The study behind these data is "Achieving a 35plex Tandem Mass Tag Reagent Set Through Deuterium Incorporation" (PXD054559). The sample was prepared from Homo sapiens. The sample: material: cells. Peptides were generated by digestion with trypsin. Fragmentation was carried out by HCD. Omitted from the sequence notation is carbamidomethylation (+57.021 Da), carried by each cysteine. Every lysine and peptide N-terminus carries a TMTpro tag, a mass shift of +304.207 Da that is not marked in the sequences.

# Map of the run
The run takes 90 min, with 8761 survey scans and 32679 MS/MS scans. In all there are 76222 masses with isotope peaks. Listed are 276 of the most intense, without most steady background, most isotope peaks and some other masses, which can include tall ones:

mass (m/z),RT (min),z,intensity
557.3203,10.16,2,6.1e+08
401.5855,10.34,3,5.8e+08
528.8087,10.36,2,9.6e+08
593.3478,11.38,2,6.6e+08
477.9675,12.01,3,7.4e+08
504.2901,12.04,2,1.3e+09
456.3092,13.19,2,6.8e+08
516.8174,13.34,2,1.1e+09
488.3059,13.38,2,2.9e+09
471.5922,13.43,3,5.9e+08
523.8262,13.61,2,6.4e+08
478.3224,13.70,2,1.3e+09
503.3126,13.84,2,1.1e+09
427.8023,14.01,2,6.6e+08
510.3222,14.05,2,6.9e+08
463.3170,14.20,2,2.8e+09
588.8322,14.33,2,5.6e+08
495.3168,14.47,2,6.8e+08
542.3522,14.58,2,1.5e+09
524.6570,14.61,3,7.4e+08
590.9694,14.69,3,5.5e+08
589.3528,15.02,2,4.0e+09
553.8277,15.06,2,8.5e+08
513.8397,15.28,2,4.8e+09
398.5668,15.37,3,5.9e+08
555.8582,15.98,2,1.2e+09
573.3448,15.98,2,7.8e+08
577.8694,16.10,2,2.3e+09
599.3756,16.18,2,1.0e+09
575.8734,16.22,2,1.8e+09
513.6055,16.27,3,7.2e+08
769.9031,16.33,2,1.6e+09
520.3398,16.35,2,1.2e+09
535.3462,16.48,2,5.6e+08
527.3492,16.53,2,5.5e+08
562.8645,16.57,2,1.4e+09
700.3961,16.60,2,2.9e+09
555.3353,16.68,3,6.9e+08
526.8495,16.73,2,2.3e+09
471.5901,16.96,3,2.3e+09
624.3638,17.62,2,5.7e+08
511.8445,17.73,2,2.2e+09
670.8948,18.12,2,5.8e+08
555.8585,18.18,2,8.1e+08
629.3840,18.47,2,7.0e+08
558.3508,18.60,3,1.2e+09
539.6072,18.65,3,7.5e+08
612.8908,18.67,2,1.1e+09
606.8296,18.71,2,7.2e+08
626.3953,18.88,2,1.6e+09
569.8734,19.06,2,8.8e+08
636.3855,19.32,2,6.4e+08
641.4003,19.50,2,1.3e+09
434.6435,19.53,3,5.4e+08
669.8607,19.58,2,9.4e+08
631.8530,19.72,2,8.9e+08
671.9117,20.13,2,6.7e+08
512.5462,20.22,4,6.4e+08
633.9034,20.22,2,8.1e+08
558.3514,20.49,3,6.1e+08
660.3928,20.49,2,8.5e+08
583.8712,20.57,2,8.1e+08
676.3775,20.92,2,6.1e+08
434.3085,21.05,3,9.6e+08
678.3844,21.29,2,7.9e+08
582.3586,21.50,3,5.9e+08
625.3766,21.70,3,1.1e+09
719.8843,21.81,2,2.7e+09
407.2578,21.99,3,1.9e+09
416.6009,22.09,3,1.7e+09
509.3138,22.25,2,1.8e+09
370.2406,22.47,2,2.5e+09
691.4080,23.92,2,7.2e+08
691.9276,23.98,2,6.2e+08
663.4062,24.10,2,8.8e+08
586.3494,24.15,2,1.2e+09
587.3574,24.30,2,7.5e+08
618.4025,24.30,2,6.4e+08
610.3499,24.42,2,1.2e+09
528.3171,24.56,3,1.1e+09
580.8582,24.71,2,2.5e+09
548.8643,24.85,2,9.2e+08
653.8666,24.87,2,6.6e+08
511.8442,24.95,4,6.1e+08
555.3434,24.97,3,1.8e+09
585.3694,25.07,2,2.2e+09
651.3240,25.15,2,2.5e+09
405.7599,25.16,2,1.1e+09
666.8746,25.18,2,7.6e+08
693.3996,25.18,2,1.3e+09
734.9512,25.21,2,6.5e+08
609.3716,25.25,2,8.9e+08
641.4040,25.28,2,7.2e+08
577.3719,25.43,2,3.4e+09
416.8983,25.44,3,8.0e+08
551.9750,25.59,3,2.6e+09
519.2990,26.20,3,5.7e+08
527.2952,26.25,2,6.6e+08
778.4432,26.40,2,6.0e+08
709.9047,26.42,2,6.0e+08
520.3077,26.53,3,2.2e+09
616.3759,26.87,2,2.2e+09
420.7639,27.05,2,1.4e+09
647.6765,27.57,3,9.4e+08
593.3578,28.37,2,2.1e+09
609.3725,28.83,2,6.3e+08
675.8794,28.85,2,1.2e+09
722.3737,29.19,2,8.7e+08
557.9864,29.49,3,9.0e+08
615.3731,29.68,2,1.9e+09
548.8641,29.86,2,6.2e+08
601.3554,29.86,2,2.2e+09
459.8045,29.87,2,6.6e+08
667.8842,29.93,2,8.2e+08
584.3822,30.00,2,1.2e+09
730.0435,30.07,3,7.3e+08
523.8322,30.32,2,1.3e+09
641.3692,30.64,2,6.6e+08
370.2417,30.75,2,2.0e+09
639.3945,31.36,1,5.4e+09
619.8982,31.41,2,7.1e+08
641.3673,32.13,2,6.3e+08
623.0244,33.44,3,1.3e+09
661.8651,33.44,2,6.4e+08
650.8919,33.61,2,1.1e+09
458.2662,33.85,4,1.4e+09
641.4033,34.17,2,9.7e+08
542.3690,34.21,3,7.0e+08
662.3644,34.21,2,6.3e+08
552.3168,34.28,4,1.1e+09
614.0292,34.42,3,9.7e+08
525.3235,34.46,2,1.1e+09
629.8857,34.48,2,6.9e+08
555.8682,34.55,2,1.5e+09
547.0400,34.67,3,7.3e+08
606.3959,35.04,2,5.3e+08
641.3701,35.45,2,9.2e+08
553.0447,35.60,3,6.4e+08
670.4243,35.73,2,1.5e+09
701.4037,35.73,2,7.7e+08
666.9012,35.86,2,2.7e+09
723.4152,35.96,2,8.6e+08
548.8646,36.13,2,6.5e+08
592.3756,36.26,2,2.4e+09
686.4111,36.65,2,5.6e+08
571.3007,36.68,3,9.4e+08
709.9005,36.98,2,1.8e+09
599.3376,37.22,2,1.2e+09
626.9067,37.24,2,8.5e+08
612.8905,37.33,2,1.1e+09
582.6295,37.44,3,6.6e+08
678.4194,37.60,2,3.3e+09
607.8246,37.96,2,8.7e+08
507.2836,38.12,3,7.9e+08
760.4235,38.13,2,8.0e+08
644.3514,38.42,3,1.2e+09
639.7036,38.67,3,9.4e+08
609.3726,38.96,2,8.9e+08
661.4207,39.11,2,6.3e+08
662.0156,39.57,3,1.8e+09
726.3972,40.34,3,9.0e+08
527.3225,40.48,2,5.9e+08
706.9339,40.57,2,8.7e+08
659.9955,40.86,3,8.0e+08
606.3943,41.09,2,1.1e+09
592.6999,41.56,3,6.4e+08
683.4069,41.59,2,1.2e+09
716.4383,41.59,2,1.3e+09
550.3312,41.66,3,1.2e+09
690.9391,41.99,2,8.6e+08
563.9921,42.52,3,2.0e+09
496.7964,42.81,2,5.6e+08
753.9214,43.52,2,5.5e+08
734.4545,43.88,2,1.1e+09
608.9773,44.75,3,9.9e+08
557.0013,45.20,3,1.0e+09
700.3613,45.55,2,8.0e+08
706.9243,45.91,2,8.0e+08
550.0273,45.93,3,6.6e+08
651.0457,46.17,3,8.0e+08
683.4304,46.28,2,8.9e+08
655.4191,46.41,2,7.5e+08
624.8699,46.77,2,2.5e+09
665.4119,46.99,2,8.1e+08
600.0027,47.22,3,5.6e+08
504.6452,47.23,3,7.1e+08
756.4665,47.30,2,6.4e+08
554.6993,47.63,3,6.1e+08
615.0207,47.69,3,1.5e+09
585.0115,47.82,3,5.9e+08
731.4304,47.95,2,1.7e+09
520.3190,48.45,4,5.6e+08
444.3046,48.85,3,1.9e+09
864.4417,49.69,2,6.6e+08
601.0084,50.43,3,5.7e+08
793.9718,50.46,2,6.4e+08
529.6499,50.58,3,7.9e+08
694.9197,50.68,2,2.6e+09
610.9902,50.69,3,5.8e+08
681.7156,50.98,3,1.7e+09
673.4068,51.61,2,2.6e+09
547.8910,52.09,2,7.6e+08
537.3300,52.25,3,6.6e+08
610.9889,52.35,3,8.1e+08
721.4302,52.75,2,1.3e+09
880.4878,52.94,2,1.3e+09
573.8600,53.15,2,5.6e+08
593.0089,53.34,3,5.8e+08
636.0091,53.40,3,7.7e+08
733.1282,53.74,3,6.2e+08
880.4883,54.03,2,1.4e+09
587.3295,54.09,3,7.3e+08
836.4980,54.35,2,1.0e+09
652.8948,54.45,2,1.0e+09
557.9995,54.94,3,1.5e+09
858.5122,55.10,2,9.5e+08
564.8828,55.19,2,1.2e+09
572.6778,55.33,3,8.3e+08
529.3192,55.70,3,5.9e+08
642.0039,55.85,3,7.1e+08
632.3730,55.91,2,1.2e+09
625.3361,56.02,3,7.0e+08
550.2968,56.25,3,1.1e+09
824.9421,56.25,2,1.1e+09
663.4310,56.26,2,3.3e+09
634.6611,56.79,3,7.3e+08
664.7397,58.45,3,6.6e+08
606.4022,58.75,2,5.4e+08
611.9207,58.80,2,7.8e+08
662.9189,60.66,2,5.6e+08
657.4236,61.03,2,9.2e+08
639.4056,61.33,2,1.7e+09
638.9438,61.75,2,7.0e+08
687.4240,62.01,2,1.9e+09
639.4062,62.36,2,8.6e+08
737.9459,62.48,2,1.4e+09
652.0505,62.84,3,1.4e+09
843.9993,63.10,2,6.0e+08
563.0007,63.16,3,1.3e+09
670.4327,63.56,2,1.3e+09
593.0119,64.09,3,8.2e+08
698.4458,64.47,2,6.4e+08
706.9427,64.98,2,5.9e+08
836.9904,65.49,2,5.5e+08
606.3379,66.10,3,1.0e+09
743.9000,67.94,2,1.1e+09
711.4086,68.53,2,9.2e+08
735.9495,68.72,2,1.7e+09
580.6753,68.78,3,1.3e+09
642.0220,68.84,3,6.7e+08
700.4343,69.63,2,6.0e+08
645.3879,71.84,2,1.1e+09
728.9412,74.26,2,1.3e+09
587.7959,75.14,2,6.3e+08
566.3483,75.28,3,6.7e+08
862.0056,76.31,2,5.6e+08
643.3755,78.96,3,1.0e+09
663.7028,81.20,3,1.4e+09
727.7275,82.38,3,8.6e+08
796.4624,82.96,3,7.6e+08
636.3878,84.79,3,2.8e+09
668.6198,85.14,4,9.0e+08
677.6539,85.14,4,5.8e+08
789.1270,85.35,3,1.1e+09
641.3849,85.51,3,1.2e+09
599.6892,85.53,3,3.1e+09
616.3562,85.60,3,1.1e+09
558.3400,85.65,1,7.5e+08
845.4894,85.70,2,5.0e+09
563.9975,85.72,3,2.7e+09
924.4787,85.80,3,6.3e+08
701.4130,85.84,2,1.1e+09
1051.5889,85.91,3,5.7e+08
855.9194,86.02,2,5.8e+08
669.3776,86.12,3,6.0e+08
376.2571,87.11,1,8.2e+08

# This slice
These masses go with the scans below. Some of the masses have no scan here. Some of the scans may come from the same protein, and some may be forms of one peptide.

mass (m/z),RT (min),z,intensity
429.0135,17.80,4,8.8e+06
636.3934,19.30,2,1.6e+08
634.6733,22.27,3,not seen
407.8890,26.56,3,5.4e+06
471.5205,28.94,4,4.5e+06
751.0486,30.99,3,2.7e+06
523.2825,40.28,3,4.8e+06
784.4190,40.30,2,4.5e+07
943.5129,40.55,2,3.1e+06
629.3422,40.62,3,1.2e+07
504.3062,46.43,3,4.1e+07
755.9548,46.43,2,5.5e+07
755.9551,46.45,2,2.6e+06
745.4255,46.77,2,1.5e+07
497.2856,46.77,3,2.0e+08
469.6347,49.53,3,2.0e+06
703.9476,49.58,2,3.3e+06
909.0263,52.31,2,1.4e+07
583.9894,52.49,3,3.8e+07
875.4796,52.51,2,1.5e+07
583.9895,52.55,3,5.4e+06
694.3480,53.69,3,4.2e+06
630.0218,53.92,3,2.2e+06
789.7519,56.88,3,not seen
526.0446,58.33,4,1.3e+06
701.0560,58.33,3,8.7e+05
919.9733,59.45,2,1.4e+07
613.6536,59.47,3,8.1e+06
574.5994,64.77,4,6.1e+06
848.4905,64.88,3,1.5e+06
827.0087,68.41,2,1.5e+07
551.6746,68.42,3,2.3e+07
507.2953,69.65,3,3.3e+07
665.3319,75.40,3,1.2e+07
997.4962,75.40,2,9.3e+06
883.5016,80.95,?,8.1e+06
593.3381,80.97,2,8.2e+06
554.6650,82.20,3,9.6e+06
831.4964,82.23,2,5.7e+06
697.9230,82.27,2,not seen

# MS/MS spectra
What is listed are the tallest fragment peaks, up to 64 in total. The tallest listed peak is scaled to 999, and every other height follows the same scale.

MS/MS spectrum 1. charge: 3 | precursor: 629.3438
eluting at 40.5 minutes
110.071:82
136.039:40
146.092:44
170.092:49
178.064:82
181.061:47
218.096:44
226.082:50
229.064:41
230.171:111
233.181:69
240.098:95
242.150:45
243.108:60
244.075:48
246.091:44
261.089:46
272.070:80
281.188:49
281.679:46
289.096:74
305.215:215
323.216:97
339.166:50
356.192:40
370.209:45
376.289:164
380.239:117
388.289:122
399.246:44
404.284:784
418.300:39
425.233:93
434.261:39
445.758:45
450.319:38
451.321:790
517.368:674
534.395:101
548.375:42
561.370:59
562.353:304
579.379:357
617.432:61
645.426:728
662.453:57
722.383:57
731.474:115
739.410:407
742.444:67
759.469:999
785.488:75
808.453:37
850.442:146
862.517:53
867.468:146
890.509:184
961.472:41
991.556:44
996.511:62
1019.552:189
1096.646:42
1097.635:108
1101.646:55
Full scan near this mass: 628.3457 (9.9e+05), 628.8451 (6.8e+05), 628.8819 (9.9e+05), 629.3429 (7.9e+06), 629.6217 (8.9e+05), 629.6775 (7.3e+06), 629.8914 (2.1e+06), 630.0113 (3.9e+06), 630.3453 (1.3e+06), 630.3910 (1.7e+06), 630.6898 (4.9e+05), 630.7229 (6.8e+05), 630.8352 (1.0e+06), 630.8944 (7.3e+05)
Peak assignments: 218.096 is internal NM-CO, 242.150 is internal LQ, 243.108 is internal QN, 246.091 is internal NM, 261.089 is internal ME, 281.679 is y2-NH3 2+, 289.096 is internal QC, 305.215 is intact tag, 356.192 is internal LQN, 370.209 is y3 2+, 376.289 is a1, 404.284 is b1, 451.321 is y1, 517.368 is b2, 561.370 is y2-H2O, 562.353 is y2-NH3, 579.379 is y2, 617.432 is a3, 645.426 is b3, 722.383 is y3-NH3, 731.474 is a4, 739.410 is y3, 742.444 is b4-NH3, 759.469 is b4, 850.442 is y4-NH3, 862.517 is a5, 867.468 is y4, 890.509 is b5, 991.556 is a6, 996.511 is y5, 1019.552 is b6
Best match: VLQNMEQCQK
P(correct): 0.99
Could also be: n/a

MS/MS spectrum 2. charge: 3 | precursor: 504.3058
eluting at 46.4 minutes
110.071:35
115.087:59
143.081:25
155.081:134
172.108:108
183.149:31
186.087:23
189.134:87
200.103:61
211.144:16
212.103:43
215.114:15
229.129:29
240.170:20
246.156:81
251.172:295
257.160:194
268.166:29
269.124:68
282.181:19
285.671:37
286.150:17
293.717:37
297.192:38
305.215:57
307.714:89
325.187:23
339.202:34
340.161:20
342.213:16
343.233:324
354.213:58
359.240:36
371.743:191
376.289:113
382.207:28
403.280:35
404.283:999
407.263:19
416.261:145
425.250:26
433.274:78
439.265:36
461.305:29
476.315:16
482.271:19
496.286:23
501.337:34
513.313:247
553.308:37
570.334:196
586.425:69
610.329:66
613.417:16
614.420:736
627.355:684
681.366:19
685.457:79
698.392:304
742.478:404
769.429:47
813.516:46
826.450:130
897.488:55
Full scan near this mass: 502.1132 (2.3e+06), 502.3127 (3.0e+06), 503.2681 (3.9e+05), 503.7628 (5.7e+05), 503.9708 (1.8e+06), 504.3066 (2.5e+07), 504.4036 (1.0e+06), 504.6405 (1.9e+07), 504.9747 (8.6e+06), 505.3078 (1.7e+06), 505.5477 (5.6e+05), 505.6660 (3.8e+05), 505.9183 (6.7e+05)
Peak assignments: 115.087 is internal AA-CO, 143.081 is internal AA, 155.081 is internal GP, 172.108 is y1-NH3, 183.149 is internal PL-CO, 186.087 is internal AGG, 189.134 is y1, 200.103 is internal AGA, 211.144 is internal PL, 212.103 is internal GGP, 229.129 is y2-NH3, 246.156 is y2, 257.160 is y5 2+, 268.166 is internal PGI, 269.124 is internal GGPG, 282.181 is internal PLA, 285.671 is y6 2+, 305.215 is intact tag, 325.187 is internal GPGI, 339.202 is internal PLAG, 342.213 is y3-NH3, 359.240 is y3, 376.289 is a1, 404.283 is b1, 416.261 is y4, 496.286 is y5-NH3, 501.337 is b2, 513.313 is y5, 553.308 is y6-NH3, 570.334 is y6, 586.425 is a3, 610.329 is y7-NH3, 614.420 is b3, 627.355 is y7, 681.366 is y8-NH3, 685.457 is b4, 698.392 is y8, 742.478 is b5, 769.429 is y9, 813.516 is b6, 826.450 is y10, 897.488 is y11
Best match: VPLAGAAGGPGIGR(+14.02)
P(correct): 0.90
Could also be: n/a

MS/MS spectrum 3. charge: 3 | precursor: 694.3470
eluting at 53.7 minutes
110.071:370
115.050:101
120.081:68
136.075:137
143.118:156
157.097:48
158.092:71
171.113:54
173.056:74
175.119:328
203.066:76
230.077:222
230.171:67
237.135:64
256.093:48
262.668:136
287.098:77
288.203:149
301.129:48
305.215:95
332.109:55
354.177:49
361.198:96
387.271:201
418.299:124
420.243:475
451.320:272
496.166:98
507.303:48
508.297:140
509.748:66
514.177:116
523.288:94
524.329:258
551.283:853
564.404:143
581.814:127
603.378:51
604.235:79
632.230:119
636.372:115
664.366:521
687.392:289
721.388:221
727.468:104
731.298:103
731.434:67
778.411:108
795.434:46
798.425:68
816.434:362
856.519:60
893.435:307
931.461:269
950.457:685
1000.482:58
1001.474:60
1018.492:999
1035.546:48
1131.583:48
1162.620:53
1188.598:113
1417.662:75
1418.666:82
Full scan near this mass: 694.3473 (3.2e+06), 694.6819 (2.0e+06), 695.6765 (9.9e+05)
Peak assignments: 110.071 is imm H, 115.050 is internal GG, 136.075 is imm Y, 143.118 is internal LG-CO, 158.092 is y1-NH3, 171.113 is internal LG, 173.056 is internal GN(+0.98), 175.119 is y1, 203.066 is internal SD, 230.077 is internal GGN(+0.98), 237.135 is internal HV, 262.668 is y4 2+, 287.098 is internal GGN(+0.98)G, 288.203 is y2, 301.129 is internal YH, 305.215 is intact tag, 332.109 is internal SDE, 387.271 is y3, 420.243 is b1, 507.303 is y4-NH3, 509.748 is y8 2+, 523.288 is a2, 524.329 is y4, 551.283 is b2, 636.372 is a3, 664.366 is b3, 687.392 is y5, 721.388 is b4, 778.411 is b5, 798.425 is y6-H2O, 816.434 is y6, 893.435 is b6, 931.461 is y7, 950.457 is b7, 1000.482 is y8-H2O, 1001.474 is y8-NH3, 1018.492 is y8, 1131.583 is y9, 1188.598 is y10, 1417.662 is y13, 1418.666 is y13 13C
Best match: DMLGGN(+0.98)GISDEYHVIR
P(correct): 0.99
Could also be: n/a

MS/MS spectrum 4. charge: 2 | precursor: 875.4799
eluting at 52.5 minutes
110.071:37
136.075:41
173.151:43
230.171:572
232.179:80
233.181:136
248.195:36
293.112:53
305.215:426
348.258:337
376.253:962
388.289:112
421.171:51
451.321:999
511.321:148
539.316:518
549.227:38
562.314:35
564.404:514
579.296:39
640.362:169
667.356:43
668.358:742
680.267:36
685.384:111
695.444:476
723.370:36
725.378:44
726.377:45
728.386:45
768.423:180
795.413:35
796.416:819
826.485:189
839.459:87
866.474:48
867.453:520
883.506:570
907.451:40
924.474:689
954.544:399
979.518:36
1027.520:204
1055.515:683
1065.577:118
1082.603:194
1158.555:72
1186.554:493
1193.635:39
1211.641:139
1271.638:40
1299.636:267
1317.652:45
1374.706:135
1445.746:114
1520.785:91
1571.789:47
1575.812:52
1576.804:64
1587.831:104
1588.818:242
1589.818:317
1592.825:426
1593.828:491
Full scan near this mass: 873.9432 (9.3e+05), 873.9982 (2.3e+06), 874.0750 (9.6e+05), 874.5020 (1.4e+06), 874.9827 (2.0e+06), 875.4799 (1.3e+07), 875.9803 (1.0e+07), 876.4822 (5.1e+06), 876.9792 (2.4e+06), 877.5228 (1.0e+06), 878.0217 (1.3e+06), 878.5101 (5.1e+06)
Peak assignments: 136.075 is imm Y, 293.112 is internal YE, 305.215 is intact tag, 348.258 is a1, 376.253 is b1, 421.171 is internal YEQ, 451.321 is y1, 511.321 is a2, 539.316 is b2, 564.404 is y2, 640.362 is a3, 668.358 is b3, 695.444 is y3, 768.423 is a4, 796.416 is b4, 826.485 is y4, 839.459 is a5, 866.474 is precursor-H2O 2+, 867.453 is b5, 883.506 is y5, 907.451 is b6-NH3, 924.474 is b6, 954.544 is y6, 1027.520 is a7, 1055.515 is b7, 1065.577 is y7-NH3, 1082.603 is y7, 1158.555 is a8, 1186.554 is b8, 1193.635 is y8-H2O, 1211.641 is y8, 1271.638 is a9, 1299.636 is b9, 1374.706 is y9
Best match: AYEQAGMMLK
P(correct): 0.99
Could also be: n/a

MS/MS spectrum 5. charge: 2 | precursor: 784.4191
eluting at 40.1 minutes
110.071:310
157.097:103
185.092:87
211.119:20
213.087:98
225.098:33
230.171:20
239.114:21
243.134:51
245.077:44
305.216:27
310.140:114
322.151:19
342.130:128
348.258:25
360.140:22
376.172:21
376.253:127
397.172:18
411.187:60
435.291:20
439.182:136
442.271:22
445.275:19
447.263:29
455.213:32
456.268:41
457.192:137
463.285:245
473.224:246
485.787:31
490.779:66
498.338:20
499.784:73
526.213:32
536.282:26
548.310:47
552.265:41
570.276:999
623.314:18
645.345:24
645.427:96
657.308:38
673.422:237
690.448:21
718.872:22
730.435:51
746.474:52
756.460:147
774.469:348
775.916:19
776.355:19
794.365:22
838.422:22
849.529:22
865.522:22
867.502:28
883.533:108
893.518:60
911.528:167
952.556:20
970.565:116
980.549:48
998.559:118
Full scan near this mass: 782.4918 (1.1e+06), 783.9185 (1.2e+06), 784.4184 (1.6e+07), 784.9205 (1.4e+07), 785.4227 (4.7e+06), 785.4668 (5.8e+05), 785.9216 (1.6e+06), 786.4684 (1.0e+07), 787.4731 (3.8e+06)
Peak assignments: 110.071 is imm H, 157.097 is internal SP-CO, 185.092 is internal SP, 211.119 is internal TH-CO, 213.087 is internal PD, 225.098 is internal HS, 239.114 is internal TH, 243.134 is y2-H2O, 245.077 is internal DE, 305.216 is intact tag, 310.140 is internal PPD, 322.151 is internal HSP, 342.130 is internal PDE, 348.258 is a1, 376.172 is y3, 376.253 is b1, 397.172 is internal SPPD, 435.291 is a2, 439.182 is internal PPDE, 445.275 is b2-H2O, 447.263 is b6-H2O 2+, 455.213 is y4-H2O, 456.268 is b6 2+, 463.285 is b2, 473.224 is y4, 490.779 is b7-H2O 2+, 499.784 is b7 2+, 536.282 is internal PLTHS, 548.310 is b8 2+, 552.265 is y5-H2O, 570.276 is y5, 645.345 is b10-H2O 2+, 645.427 is a4, 657.308 is y6, 673.422 is b4, 718.872 is b11 2+, 746.474 is a5, 756.460 is b5-H2O, 774.469 is b5, 776.355 is y7-H2O, 794.365 is y7, 883.533 is a6, 893.518 is b6-H2O, 911.528 is b6, 970.565 is a7, 980.549 is b7-H2O, 998.559 is b7
Best match: ASPLTHSPPDEL
P(correct): 0.99
Could also be: n/a

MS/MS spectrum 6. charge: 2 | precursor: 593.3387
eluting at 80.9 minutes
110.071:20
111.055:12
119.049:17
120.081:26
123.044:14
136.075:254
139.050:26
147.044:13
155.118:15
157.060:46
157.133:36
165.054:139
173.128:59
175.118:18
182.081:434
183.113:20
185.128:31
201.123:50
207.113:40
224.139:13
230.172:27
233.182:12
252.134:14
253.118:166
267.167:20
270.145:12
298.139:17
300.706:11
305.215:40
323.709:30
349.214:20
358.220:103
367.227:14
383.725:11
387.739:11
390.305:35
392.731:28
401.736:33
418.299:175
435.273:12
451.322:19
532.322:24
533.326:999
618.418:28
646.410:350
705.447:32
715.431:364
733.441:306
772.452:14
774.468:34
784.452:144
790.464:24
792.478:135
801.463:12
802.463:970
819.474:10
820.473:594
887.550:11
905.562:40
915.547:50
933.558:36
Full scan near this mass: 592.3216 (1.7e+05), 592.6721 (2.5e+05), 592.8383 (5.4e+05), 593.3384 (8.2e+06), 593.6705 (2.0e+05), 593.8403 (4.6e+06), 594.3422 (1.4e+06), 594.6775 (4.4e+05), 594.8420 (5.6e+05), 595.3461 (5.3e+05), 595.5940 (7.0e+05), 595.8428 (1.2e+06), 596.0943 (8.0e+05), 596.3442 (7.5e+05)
Peak assignments: 136.075 is imm Y, 157.133 is internal LA-CO, 173.128 is internal LS-CO, 182.081 is y1, 183.113 is internal LS-H2O, 185.128 is internal LA, 201.123 is internal LS, 253.118 is y2, 305.215 is intact tag, 390.305 is a1, 418.299 is b1, 533.326 is b2, 618.418 is a3, 646.410 is b3, 705.447 is a4, 715.431 is b4-H2O, 733.441 is b4, 792.478 is a5, 802.463 is b5-H2O, 820.473 is b5, 905.562 is a6, 915.547 is b6-H2O, 933.558 is b6
Best match: LDLSSLAY
P(correct): 0.99
Could also be: n/a

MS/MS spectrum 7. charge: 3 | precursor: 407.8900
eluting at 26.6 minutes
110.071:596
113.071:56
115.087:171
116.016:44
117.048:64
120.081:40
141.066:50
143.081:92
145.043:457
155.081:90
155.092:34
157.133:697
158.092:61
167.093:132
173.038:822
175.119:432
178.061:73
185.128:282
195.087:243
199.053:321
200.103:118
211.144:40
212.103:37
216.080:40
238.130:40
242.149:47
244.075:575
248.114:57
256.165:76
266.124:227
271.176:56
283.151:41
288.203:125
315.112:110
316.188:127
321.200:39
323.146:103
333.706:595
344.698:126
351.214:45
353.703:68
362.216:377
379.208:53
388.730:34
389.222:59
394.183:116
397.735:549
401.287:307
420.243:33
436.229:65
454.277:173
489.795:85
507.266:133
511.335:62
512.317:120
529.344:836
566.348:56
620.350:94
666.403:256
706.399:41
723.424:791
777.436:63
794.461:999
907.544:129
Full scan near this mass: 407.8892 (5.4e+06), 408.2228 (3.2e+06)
Peak assignments: no ion series assigned
Best match: no reliable match

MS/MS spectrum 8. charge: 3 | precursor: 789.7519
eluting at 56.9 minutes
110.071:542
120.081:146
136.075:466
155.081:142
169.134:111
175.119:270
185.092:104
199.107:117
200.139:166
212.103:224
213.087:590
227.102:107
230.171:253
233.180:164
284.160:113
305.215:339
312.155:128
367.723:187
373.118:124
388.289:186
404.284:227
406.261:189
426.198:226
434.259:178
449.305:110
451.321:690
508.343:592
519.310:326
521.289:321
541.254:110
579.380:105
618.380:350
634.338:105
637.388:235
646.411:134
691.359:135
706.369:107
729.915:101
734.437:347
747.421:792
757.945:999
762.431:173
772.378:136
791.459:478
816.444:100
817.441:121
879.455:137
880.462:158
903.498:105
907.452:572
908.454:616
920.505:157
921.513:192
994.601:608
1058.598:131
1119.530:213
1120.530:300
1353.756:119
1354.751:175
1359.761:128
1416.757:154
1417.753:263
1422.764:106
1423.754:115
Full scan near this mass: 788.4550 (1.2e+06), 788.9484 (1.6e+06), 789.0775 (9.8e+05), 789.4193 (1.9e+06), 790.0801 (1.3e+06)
Peak assignments: no ion series assigned
Best match: no peptide assigned

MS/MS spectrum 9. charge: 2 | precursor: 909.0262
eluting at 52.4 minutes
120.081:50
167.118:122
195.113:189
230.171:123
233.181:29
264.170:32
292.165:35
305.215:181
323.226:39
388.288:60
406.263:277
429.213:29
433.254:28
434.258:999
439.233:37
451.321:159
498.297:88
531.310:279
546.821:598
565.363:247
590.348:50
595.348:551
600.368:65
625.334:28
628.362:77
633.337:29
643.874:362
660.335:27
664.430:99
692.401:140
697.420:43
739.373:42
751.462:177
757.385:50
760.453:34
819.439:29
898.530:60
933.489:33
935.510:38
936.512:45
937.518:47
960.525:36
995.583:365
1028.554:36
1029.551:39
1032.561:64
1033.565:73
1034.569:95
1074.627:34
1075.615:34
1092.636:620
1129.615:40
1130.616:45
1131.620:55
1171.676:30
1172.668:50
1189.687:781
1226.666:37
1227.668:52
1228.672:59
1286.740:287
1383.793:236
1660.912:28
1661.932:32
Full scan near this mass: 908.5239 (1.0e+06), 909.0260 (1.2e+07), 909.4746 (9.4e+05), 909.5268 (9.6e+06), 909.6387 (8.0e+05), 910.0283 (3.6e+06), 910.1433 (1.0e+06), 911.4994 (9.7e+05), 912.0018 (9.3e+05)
Peak assignments: 120.081 is imm F, 167.118 is internal PP-CO, 195.113 is internal PP, 292.165 is internal PPP, 305.215 is intact tag, 406.263 is a1, 429.213 is internal PPFS, 434.258 is b1, 439.233 is internal PPPF, 451.321 is y1, 498.297 is y6 2+, 531.310 is b2, 546.821 is y7 2+, 565.363 is y2, 595.348 is y8 2+, 600.368 is a3, 625.334 is internal PPPFSV, 628.362 is b3, 633.337 is internal PPPPPF, 643.874 is y9 2+, 664.430 is y3, 692.401 is y10 2+, 751.462 is y4, 898.530 is y5, 995.583 is y6, 1074.627 is y7-H2O, 1075.615 is y7-NH3, 1092.636 is y7, 1171.676 is y8-H2O, 1172.668 is y8-NH3, 1189.687 is y8, 1286.740 is y9, 1383.793 is y10
Best match: EPPPPPFSVNK
P(correct): 0.99
Could also be: n/a

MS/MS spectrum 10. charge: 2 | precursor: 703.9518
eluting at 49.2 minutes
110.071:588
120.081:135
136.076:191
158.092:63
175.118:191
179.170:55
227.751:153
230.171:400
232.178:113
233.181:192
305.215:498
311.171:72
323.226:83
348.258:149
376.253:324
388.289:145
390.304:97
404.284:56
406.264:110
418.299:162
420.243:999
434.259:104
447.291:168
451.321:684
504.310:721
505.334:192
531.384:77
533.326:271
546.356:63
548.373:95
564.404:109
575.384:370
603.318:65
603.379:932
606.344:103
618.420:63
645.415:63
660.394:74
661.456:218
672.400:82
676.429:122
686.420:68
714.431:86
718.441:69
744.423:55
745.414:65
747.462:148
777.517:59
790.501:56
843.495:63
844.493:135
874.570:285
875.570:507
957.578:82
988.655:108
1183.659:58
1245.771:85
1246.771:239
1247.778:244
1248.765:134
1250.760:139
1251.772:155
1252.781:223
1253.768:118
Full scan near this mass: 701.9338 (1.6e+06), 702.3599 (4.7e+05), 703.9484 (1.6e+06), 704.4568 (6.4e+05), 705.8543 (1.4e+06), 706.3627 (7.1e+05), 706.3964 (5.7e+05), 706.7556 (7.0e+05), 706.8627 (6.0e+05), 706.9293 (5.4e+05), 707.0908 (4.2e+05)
Peak assignments: 305.215 is intact tag, 311.171 is internal PGGV, 420.243 is b1, 451.321 is y1, 505.334 is a2, 533.326 is b2, 564.404 is y2, 744.423 is b5, 777.517 is y5, 843.495 is b6, 874.570 is y6
Best match: DIPGGVLK
P(correct): 0.90
Could also be: n/a

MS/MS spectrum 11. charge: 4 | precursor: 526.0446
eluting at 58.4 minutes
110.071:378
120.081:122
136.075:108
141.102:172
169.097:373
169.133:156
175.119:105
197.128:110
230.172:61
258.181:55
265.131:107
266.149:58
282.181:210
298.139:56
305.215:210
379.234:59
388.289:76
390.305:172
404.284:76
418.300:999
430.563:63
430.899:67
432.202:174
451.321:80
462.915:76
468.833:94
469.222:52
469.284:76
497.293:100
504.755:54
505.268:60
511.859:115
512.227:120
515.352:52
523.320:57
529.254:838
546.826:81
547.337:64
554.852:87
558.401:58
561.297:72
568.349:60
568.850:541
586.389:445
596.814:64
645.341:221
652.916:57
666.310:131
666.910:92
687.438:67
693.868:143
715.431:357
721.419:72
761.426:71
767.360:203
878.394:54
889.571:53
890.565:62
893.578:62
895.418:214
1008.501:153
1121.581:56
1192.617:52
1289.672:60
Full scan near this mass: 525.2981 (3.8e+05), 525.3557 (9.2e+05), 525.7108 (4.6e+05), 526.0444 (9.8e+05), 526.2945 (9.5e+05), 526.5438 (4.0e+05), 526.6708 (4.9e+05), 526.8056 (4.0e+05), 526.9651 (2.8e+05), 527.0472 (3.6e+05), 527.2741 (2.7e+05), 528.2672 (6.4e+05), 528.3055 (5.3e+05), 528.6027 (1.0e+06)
Peak assignments: 110.071 is imm H, 141.102 is internal PA-CO, 169.097 is internal PA, 175.119 is y1, 265.131 is y4 2+, 266.149 is internal PPA, 282.181 is internal PAL, 298.139 is internal PAE, 305.215 is intact tag, 379.234 is internal PPAL, 390.305 is a1, 418.300 is b1, 430.563 is y11 3+, 430.899 is y11 3+ 13C, 432.202 is y3, 462.915 is y12 3+, 504.755 is y8 2+, 512.227 is y4-NH3, 515.352 is b2, 523.320 is internal PALLQ, 529.254 is y4, 561.297 is y9 2+, 586.389 is b3, 596.814 is y10 2+, 645.341 is y11 2+, 666.310 is y5, 687.438 is a4, 693.868 is y12 2+, 715.431 is b4, 767.360 is y6, 878.394 is y7-NH3, 895.418 is y7, 1008.501 is y8, 1121.581 is y9, 1192.617 is y10, 1289.672 is y11
Best match: LPAEPPALLQTHPPCR
P(correct): 0.99
Could also be: n/a

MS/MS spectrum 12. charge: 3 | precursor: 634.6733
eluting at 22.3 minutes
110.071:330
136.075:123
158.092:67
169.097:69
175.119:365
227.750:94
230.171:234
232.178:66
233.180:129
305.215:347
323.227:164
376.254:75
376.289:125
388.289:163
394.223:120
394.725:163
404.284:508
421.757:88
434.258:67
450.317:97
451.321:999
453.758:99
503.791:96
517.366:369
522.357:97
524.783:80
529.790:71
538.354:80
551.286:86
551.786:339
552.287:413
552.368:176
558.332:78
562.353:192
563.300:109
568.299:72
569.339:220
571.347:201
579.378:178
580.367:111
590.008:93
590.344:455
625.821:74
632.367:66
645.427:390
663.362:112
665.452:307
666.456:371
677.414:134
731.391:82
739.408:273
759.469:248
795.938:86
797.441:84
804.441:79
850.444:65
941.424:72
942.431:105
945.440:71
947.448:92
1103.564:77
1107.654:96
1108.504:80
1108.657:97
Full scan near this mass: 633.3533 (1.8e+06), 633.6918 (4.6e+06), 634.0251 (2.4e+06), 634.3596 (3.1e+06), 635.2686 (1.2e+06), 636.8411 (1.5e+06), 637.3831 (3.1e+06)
Against scan 1, the neutral mass is about 15.99 Da heavier. Shared peaks include that scan's b1, b2, b3, b4, y1, y2 and y3.
Peak assignments: 305.215 is intact tag, 376.289 is a1, 404.284 is b1, 451.321 is y1, 517.366 is b2, 562.353 is y2-NH3, 579.378 is y2, 645.427 is b3, 739.408 is y3, 759.469 is b4, 850.444 is y4-NH3
Best match: VLQNM(+15.99)EQCQK
P(correct): 0.99
Could also be: n/a

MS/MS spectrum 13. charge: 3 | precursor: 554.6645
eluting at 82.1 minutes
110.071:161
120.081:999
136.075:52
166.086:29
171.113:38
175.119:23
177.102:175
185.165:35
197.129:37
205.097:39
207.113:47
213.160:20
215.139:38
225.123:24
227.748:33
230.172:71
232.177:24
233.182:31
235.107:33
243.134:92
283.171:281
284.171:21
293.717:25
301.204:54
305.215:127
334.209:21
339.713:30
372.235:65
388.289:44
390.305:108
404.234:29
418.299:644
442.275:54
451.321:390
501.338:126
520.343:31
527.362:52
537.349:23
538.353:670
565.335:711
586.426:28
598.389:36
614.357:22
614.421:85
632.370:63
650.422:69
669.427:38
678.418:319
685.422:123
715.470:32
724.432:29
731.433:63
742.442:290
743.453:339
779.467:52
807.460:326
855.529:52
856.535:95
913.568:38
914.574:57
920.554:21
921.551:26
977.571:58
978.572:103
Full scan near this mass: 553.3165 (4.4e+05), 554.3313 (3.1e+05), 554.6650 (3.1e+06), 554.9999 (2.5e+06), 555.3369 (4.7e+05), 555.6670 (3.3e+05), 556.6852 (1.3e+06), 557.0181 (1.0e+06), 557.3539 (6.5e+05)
Peak assignments: 120.081 is imm F, 171.113 is internal LG, 177.102 is internal GF-CO, 205.097 is internal GF, 207.113 is internal FS-CO, 215.139 is internal LE-CO, 225.123 is internal LE-H2O, 235.107 is internal FS, 243.134 is internal LE, 305.215 is intact tag, 334.209 is y3-H2O 2+, 390.305 is a1, 418.299 is b1, 451.321 is y1, 501.338 is b2-CH4SO, 520.343 is y2-H2O, 538.353 is y2, 565.335 is b2, 614.421 is b3-CH4SO, 650.422 is a3, 678.418 is b3, 685.422 is y3, 724.432 is y4-H2O, 742.442 is y4, 779.467 is a4, 807.460 is b4, 855.529 is y5, 913.568 is b6-CH4SO, 920.554 is b5, 977.571 is b6
Best match: LM(+15.99)LELGFSK
P(correct): 0.99
Could also be: n/a

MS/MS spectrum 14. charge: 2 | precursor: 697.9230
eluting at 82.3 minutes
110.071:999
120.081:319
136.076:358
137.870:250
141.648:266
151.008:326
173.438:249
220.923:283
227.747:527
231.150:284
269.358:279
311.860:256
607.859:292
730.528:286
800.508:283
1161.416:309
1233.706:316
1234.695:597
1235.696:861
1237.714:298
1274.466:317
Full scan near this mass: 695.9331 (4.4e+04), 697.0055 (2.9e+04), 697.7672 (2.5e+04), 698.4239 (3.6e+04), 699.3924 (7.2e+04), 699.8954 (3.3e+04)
Peak assignments: no ion series assigned
Best match: not identified

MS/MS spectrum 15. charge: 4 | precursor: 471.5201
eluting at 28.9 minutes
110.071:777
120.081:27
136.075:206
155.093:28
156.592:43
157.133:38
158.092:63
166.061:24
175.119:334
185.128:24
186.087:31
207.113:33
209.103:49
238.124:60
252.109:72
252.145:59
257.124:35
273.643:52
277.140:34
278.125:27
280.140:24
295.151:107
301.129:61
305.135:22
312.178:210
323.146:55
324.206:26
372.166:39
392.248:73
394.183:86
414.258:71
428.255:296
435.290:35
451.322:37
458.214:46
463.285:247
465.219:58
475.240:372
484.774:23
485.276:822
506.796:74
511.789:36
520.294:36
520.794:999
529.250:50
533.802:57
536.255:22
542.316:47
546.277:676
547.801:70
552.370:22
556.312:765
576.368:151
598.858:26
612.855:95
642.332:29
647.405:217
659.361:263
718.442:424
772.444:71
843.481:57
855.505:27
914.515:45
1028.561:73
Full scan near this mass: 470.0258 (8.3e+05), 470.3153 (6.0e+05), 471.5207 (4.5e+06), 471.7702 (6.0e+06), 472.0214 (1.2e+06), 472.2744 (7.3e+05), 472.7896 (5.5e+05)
Peak assignments: 110.071 is imm H, 136.075 is imm Y, 156.592 is y2 2+, 157.133 is internal AI-CO, 158.092 is y1-NH3, 175.119 is y1, 185.128 is internal AI, 186.087 is internal NA, 209.103 is internal AH, 238.124 is y3 2+, 252.109 is internal HN, 257.124 is internal NAA, 273.643 is y4 2+, 280.140 is internal AAH, 295.151 is y2-NH3, 301.129 is internal YH, 312.178 is y2, 323.146 is internal AHN, 372.166 is internal AYH, 392.248 is b1, 394.183 is internal AAHN, 428.255 is b6 2+, 435.290 is a2, 458.214 is y3-NH3, 463.285 is b2, 475.240 is y3, 485.276 is b7 2+, 511.789 is b8-H2O 2+, 520.794 is b8 2+, 529.250 is y4-NH3, 546.277 is y4, 547.801 is b9-NH3 2+, 556.312 is b9 2+, 576.368 is b3, 612.855 is b10 2+, 642.332 is y5-NH3, 647.405 is b4, 659.361 is y5, 718.442 is b5, 772.444 is y6, 843.481 is y7, 855.505 is b6, 914.515 is y8, 1028.561 is y9
Best match: SAIAAHNAALLAYHR
P(correct): 0.99
Could also be: n/a

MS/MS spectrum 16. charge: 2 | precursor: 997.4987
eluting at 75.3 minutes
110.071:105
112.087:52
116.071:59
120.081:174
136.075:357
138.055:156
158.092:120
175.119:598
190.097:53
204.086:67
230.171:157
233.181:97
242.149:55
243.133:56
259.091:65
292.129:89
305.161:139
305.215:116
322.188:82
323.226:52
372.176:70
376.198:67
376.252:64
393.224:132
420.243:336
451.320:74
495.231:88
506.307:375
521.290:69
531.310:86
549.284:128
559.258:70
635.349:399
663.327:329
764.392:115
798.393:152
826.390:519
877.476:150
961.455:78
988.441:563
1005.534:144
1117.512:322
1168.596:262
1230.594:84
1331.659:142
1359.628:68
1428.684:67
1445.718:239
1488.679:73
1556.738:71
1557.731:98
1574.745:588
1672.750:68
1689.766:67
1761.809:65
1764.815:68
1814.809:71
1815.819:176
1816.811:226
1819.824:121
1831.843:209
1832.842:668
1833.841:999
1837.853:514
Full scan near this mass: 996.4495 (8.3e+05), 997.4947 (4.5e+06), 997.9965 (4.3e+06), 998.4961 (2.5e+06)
Peak assignments: 112.087 is imm R-NH3, 120.081 is imm F, 136.075 is imm Y, 158.092 is y1-NH3, 175.119 is y1, 242.149 is internal QL, 243.133 is internal LE, 259.091 is internal EE, 292.129 is internal YQ, 305.161 is y2-NH3, 305.215 is intact tag, 322.188 is y2, 372.176 is internal LEE, 376.198 is y3-NH3, 393.224 is y3, 420.243 is b1, 506.307 is y4, 521.290 is a2, 549.284 is b2, 635.349 is y5, 663.327 is b3, 764.392 is y6, 798.393 is a4, 826.390 is b4, 877.476 is y7, 1005.534 is y8, 1117.512 is b6, 1168.596 is y9, 1230.594 is b7, 1331.659 is y10, 1359.628 is b8, 1428.684 is y11-NH3, 1488.679 is b9, 1556.738 is y12-H2O, 1557.731 is y12-NH3, 1574.745 is y12
Best match: DENYYQLEELAFR
P(correct): 0.99
Could also be: n/a

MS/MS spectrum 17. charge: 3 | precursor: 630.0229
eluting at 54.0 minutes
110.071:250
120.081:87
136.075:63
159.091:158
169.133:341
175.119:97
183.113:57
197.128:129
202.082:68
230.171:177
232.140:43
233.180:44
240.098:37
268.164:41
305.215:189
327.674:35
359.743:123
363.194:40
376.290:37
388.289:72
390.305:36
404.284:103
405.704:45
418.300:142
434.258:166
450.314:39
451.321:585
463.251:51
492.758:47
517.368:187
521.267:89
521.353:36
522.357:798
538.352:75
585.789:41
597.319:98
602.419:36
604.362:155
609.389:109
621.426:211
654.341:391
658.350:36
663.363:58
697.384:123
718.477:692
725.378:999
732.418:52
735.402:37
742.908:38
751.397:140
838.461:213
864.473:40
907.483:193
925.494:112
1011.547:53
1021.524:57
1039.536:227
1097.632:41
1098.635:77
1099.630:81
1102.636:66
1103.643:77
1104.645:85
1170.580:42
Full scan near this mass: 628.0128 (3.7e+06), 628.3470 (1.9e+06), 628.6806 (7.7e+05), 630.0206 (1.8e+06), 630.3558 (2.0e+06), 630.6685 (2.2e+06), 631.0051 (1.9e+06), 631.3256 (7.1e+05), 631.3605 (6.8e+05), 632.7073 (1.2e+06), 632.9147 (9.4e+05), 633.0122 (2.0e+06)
Peak assignments: 136.075 is imm Y, 169.133 is internal PV-CO, 197.128 is internal PV, 202.082 is internal SN, 268.164 is internal PVA, 305.215 is intact tag, 359.743 is y4 2+, 434.258 is b1, 451.321 is y1, 522.357 is y2, 597.319 is b2, 621.426 is y3, 654.341 is b3, 697.384 is a4, 718.477 is y4, 725.378 is b4, 838.461 is b5, 907.483 is b6-H2O, 925.494 is b6, 1011.547 is a7, 1021.524 is b7-H2O, 1039.536 is b7, 1170.580 is b8
Best match: EYGALSNMPVAK
P(correct): 0.99
Could also be: n/a

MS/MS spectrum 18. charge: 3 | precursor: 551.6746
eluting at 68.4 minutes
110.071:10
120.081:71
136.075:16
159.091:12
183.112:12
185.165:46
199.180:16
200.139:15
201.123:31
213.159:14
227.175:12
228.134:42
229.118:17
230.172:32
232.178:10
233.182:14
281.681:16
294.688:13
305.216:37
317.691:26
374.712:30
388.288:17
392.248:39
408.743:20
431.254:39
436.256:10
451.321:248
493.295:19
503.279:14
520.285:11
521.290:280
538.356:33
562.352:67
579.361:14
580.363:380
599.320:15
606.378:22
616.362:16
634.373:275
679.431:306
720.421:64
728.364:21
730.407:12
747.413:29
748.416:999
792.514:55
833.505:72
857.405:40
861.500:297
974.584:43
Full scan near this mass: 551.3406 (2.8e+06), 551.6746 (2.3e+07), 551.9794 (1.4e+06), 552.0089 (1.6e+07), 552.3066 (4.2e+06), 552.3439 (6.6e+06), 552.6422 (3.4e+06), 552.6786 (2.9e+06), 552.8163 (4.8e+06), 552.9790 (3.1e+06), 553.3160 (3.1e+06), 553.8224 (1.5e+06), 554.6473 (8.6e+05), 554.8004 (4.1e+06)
Peak assignments: 185.165 is internal LV-CO, 199.180 is internal LL-CO, 200.139 is internal LN-CO, 201.123 is internal VE-CO, 213.159 is internal LV, 227.175 is internal LL, 228.134 is internal LN, 229.118 is internal VE, 281.681 is y2-H2O 2+, 305.216 is intact tag, 392.248 is b1, 451.321 is y1, 493.295 is a2, 503.279 is b2-H2O, 521.290 is b2, 562.352 is y2-H2O, 580.363 is y2, 606.378 is a3, 616.362 is b3-H2O, 634.373 is b3, 679.431 is y3, 720.421 is a4, 730.407 is b4-H2O, 748.416 is b4, 792.514 is y4, 833.505 is a5, 861.500 is b5, 974.584 is b6
Best match: SELNLLVEK
P(correct): 0.99
Could also be: n/a

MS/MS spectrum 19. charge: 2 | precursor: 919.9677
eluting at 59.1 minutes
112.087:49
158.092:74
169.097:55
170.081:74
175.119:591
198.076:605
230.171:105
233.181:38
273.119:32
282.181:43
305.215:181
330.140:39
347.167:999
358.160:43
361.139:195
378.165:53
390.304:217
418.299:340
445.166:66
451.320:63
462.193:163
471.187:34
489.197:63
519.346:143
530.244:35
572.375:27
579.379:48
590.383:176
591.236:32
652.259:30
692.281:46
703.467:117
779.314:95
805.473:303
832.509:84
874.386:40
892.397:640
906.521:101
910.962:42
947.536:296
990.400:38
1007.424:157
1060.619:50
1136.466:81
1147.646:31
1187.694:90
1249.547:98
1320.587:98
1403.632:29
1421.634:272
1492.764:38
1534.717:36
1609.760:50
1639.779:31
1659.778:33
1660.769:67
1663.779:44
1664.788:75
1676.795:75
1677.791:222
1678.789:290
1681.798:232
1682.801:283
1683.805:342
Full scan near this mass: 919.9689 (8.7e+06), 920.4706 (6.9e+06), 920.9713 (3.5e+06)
Peak assignments: 112.087 is imm R-NH3, 158.092 is y1-NH3, 175.119 is y1, 273.119 is y2-NH3, 305.215 is intact tag, 330.140 is y3-NH3, 347.167 is y3, 358.160 is internal LED, 390.304 is a1, 418.299 is b1, 445.166 is y4-NH3, 462.193 is y4, 519.346 is b2, 572.375 is b3-H2O, 590.383 is b3, 591.236 is y5, 692.281 is y6, 703.467 is b4, 779.314 is y7, 832.509 is b5, 874.386 is y8-H2O, 892.397 is y8, 910.962 is precursor-H2O 2+, 947.536 is b6, 990.400 is y9-NH3, 1007.424 is y9, 1060.619 is b7, 1136.466 is y10, 1147.646 is b8, 1249.547 is y11, 1320.587 is y12, 1403.632 is y13-H2O, 1421.634 is y13, 1492.764 is b11
Best match: ITALEDISTEDGDR
P(correct): 0.99
Could also be: n/a

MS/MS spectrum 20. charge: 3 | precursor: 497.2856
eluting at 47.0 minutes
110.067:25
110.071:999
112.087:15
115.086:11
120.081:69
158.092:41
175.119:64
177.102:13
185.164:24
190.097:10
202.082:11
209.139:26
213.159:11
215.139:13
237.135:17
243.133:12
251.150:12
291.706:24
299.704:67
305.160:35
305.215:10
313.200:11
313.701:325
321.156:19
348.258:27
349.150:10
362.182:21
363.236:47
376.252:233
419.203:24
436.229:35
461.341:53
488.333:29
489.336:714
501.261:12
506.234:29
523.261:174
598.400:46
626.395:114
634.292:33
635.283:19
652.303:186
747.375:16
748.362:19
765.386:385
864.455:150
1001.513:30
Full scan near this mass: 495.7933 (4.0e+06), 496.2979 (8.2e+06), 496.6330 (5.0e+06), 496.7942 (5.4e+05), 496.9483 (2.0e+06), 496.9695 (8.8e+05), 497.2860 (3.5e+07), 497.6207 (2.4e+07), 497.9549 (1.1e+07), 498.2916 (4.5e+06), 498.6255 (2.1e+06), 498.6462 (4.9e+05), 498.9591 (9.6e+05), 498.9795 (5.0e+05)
Peak assignments: 110.071 is imm H, 112.087 is imm R-NH3, 120.081 is imm F, 158.092 is y1-NH3, 175.119 is y1, 185.164 is internal VL-CO, 202.082 is internal SGG, 209.139 is internal HV-CO, 213.159 is internal VL, 215.139 is internal LE-CO, 237.135 is internal HV, 243.133 is internal LE, 251.150 is internal LH, 305.160 is y2-NH3, 305.215 is intact tag, 313.701 is b3 2+, 348.258 is a1, 349.150 is internal SGGF, 362.182 is y3-NH3, 363.236 is b4 2+, 376.252 is b1, 419.203 is y4-NH3, 436.229 is y4, 461.341 is a2, 489.336 is b2, 501.261 is y9 2+, 506.234 is y5-NH3, 523.261 is y5, 598.400 is a3, 626.395 is b3, 634.292 is y6-H2O, 635.283 is y6-NH3, 652.303 is y6, 747.375 is y7-H2O, 748.362 is y7-NH3, 765.386 is y7, 864.455 is y8, 1001.513 is y9
Best match: ALHVLESGGFR
P(correct): 0.99
Could also be: n/a

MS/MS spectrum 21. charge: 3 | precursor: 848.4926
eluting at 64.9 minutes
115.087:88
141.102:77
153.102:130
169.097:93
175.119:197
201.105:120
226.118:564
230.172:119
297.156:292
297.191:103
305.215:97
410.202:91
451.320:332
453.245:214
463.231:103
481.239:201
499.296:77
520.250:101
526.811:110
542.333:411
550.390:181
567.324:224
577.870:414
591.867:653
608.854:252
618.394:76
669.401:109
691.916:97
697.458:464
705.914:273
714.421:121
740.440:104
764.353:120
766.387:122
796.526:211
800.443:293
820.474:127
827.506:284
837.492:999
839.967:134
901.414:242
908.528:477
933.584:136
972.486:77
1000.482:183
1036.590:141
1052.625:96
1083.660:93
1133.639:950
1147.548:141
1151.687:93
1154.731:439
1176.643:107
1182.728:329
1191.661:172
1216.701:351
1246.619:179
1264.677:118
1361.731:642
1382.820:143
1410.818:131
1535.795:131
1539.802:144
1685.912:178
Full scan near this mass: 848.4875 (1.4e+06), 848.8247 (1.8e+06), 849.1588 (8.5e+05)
Peak assignments: 141.102 is internal PA-CO, 169.097 is internal PA, 175.119 is y1, 226.118 is internal PQ, 297.156 is internal PQA, 305.215 is intact tag, 499.296 is y5, 542.333 is b9 2+, 567.324 is y12 2+, 591.867 is b10 2+, 669.401 is y7, 705.914 is b12 2+, 740.440 is y8, 837.492 is y9, 908.528 is y10, 1036.590 is y11, 1083.660 is b9, 1133.639 is y12, 1154.731 is a10, 1182.728 is b10, 1264.677 is y13, 1361.731 is y14, 1382.820 is a12, 1410.818 is b12, 1685.912 is y18
Best match: AAGR(+28.03)GIPAGVPMPQAPAGLAGPVR
P(correct): 0.80
Could also be: n/a

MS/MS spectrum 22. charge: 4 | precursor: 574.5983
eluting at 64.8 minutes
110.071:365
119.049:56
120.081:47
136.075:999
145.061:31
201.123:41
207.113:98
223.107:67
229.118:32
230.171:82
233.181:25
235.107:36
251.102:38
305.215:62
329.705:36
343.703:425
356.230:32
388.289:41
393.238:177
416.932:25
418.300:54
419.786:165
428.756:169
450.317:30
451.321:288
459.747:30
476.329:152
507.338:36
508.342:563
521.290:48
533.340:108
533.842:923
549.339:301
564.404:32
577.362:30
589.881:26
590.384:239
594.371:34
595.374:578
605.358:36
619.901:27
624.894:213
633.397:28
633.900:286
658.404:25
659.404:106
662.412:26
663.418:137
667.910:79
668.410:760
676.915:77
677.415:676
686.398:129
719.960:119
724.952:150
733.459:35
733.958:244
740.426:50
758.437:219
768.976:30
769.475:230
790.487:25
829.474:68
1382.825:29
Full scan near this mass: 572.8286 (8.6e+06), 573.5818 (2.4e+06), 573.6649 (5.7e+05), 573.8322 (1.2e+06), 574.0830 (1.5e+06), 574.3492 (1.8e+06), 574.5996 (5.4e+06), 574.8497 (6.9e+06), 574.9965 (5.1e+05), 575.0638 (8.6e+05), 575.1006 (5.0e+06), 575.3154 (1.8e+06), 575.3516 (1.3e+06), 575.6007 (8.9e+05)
Peak assignments: 136.075 is imm Y, 145.061 is internal SG, 201.123 is internal LS, 207.113 is internal AY-CO, 223.107 is internal YS-CO, 229.118 is internal LD, 235.107 is internal AY, 251.102 is internal YS, 305.215 is intact tag, 419.786 is b2 2+, 451.321 is y1, 476.329 is b3 2+, 508.342 is y2, 533.842 is b4 2+, 577.362 is y3-H2O, 590.384 is b5 2+, 595.374 is y3, 624.894 is b6-H2O 2+, 633.900 is b6 2+, 668.410 is b7-H2O 2+, 677.415 is b7 2+, 724.952 is b8-H2O 2+, 733.958 is b8 2+, 740.426 is y4-H2O, 758.437 is y4, 769.475 is b9 2+, 829.474 is y5
Best match: TKLDLSSLAYSGK
P(correct): 0.99
Could also be: n/a

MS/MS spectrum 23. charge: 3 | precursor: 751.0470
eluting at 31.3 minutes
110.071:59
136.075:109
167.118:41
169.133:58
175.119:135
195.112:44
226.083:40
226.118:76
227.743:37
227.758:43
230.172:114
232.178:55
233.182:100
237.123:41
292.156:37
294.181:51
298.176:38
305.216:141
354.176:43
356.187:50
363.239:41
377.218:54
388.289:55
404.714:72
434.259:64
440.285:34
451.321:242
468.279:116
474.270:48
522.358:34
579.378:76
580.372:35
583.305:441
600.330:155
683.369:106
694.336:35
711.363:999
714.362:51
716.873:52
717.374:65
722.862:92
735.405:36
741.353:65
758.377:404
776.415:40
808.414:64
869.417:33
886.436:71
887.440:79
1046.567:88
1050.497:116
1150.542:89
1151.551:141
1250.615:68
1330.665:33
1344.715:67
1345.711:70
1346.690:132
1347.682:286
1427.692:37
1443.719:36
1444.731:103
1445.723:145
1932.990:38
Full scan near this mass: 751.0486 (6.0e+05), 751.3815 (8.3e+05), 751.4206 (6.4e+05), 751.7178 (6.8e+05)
Peak assignments: 136.075 is imm Y, 167.118 is internal PP-CO, 175.119 is y1, 195.112 is internal PP, 226.118 is internal QP, 294.181 is internal PPV, 298.176 is internal PVT, 305.216 is intact tag, 354.176 is internal QPQ, 440.285 is a1, 468.279 is b1, 583.305 is b2, 683.369 is a3, 694.336 is b3-NH3, 711.363 is b3, 741.353 is y6-NH3, 758.377 is y6, 808.414 is b4, 869.417 is y7-NH3, 886.436 is y7, 887.440 is y7 13C, 1150.542 is y9, 1347.682 is b9-H2O, 1443.719 is y12
Best match: YDQPPPVTYQPQQTER
P(correct): 0.99
Could also be: n/a

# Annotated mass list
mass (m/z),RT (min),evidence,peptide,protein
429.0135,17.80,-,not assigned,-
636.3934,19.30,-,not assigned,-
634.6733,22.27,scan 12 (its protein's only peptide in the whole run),VLQNM(+15.99)EQCQK,SAAL1 (rests on one peptide)
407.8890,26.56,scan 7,not assigned,-
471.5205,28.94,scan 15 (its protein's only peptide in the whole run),SAIAAHNAALLAYHR,PCYOX1 (rests on one peptide)
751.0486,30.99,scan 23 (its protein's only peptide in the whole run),YDQPPPVTYQPQQTER,SAV1 (rests on one peptide)
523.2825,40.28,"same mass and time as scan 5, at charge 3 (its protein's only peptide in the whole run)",ASPLTHSPPDEL,CNPY3 (rests on one peptide)
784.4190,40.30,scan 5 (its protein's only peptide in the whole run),ASPLTHSPPDEL,CNPY3 (rests on one peptide)
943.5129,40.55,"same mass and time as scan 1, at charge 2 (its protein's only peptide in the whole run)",VLQNMEQCQK,SAAL1 (rests on one peptide)
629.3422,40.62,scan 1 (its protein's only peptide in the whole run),VLQNMEQCQK,SAAL1 (rests on one peptide)
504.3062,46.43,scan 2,VPLAGAAGGPGIGR(+14.02),SNRPB
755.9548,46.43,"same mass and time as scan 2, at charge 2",VPLAGAAGGPGIGR(+14.02),SNRPB
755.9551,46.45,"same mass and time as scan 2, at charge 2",VPLAGAAGGPGIGR(+14.02),SNRPB
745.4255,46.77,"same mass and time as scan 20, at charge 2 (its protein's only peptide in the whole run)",ALHVLESGGFR,PYCR1 (rests on one peptide)
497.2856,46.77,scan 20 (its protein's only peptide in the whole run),ALHVLESGGFR,PYCR1 (rests on one peptide)
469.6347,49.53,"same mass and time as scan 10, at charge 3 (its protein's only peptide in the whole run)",DIPGGVLK,CUL7 (rests on one peptide)
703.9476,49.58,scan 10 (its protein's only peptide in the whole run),DIPGGVLK,CUL7 (rests on one peptide)
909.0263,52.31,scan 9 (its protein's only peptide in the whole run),EPPPPPFSVNK,OCRL (rests on one peptide)
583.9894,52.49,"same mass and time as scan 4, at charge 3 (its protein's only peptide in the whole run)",AYEQAGMMLK,NAPG (rests on one peptide)
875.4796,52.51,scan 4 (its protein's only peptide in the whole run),AYEQAGMMLK,NAPG (rests on one peptide)
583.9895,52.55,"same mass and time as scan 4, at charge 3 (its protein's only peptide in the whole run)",AYEQAGMMLK,NAPG (rests on one peptide)
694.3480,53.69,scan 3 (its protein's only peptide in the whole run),DMLGGN(+0.98)GISDEYHVIR,GCDH (rests on one peptide)
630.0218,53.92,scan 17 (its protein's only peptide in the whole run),EYGALSNMPVAK,ENPEP (rests on one peptide)
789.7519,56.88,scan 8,not assigned,-
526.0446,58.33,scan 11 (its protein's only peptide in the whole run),LPAEPPALLQTHPPCR,AKAP1 (rests on one peptide)
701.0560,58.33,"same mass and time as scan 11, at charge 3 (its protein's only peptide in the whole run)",LPAEPPALLQTHPPCR,AKAP1 (rests on one peptide)
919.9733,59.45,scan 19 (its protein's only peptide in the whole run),ITALEDISTEDGDR,ZW10 (rests on one peptide)
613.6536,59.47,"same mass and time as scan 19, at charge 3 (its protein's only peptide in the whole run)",ITALEDISTEDGDR,ZW10 (rests on one peptide)
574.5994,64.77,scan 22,TKLDLSSLAYSGK,FXN
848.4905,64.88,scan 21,AAGR(+28.03)GIPAGVPMPQAPAGLAGPVR (uncertain),"SNRPB, if the peptide is right"
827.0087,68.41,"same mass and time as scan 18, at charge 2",SELNLLVEK,MACF1
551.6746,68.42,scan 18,SELNLLVEK,MACF1
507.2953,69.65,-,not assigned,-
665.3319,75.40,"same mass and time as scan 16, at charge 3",DENYYQLEELAFR,MACF1
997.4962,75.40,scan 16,DENYYQLEELAFR,MACF1
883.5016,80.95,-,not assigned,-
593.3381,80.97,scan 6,LDLSSLAY,FXN
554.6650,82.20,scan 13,LM(+15.99)LELGFSK,RRM2
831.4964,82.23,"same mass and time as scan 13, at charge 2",LM(+15.99)LELGFSK,RRM2
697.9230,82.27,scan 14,not assigned,-

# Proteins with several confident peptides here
- Scans 6 and 22: 2 peptides of Frataxin, mitochondrial (FXN, Q16595). These scans cover residues 196-208 of its 210 residues.
- Scans 16 and 18: 2 peptides of Microtubule-actin cross-linking factor 1, isoforms 1/2/3/4/5 (MACF1, Q9UPN3). These scans cover residues 496-508 and 1133-1141 of its 7388 residues.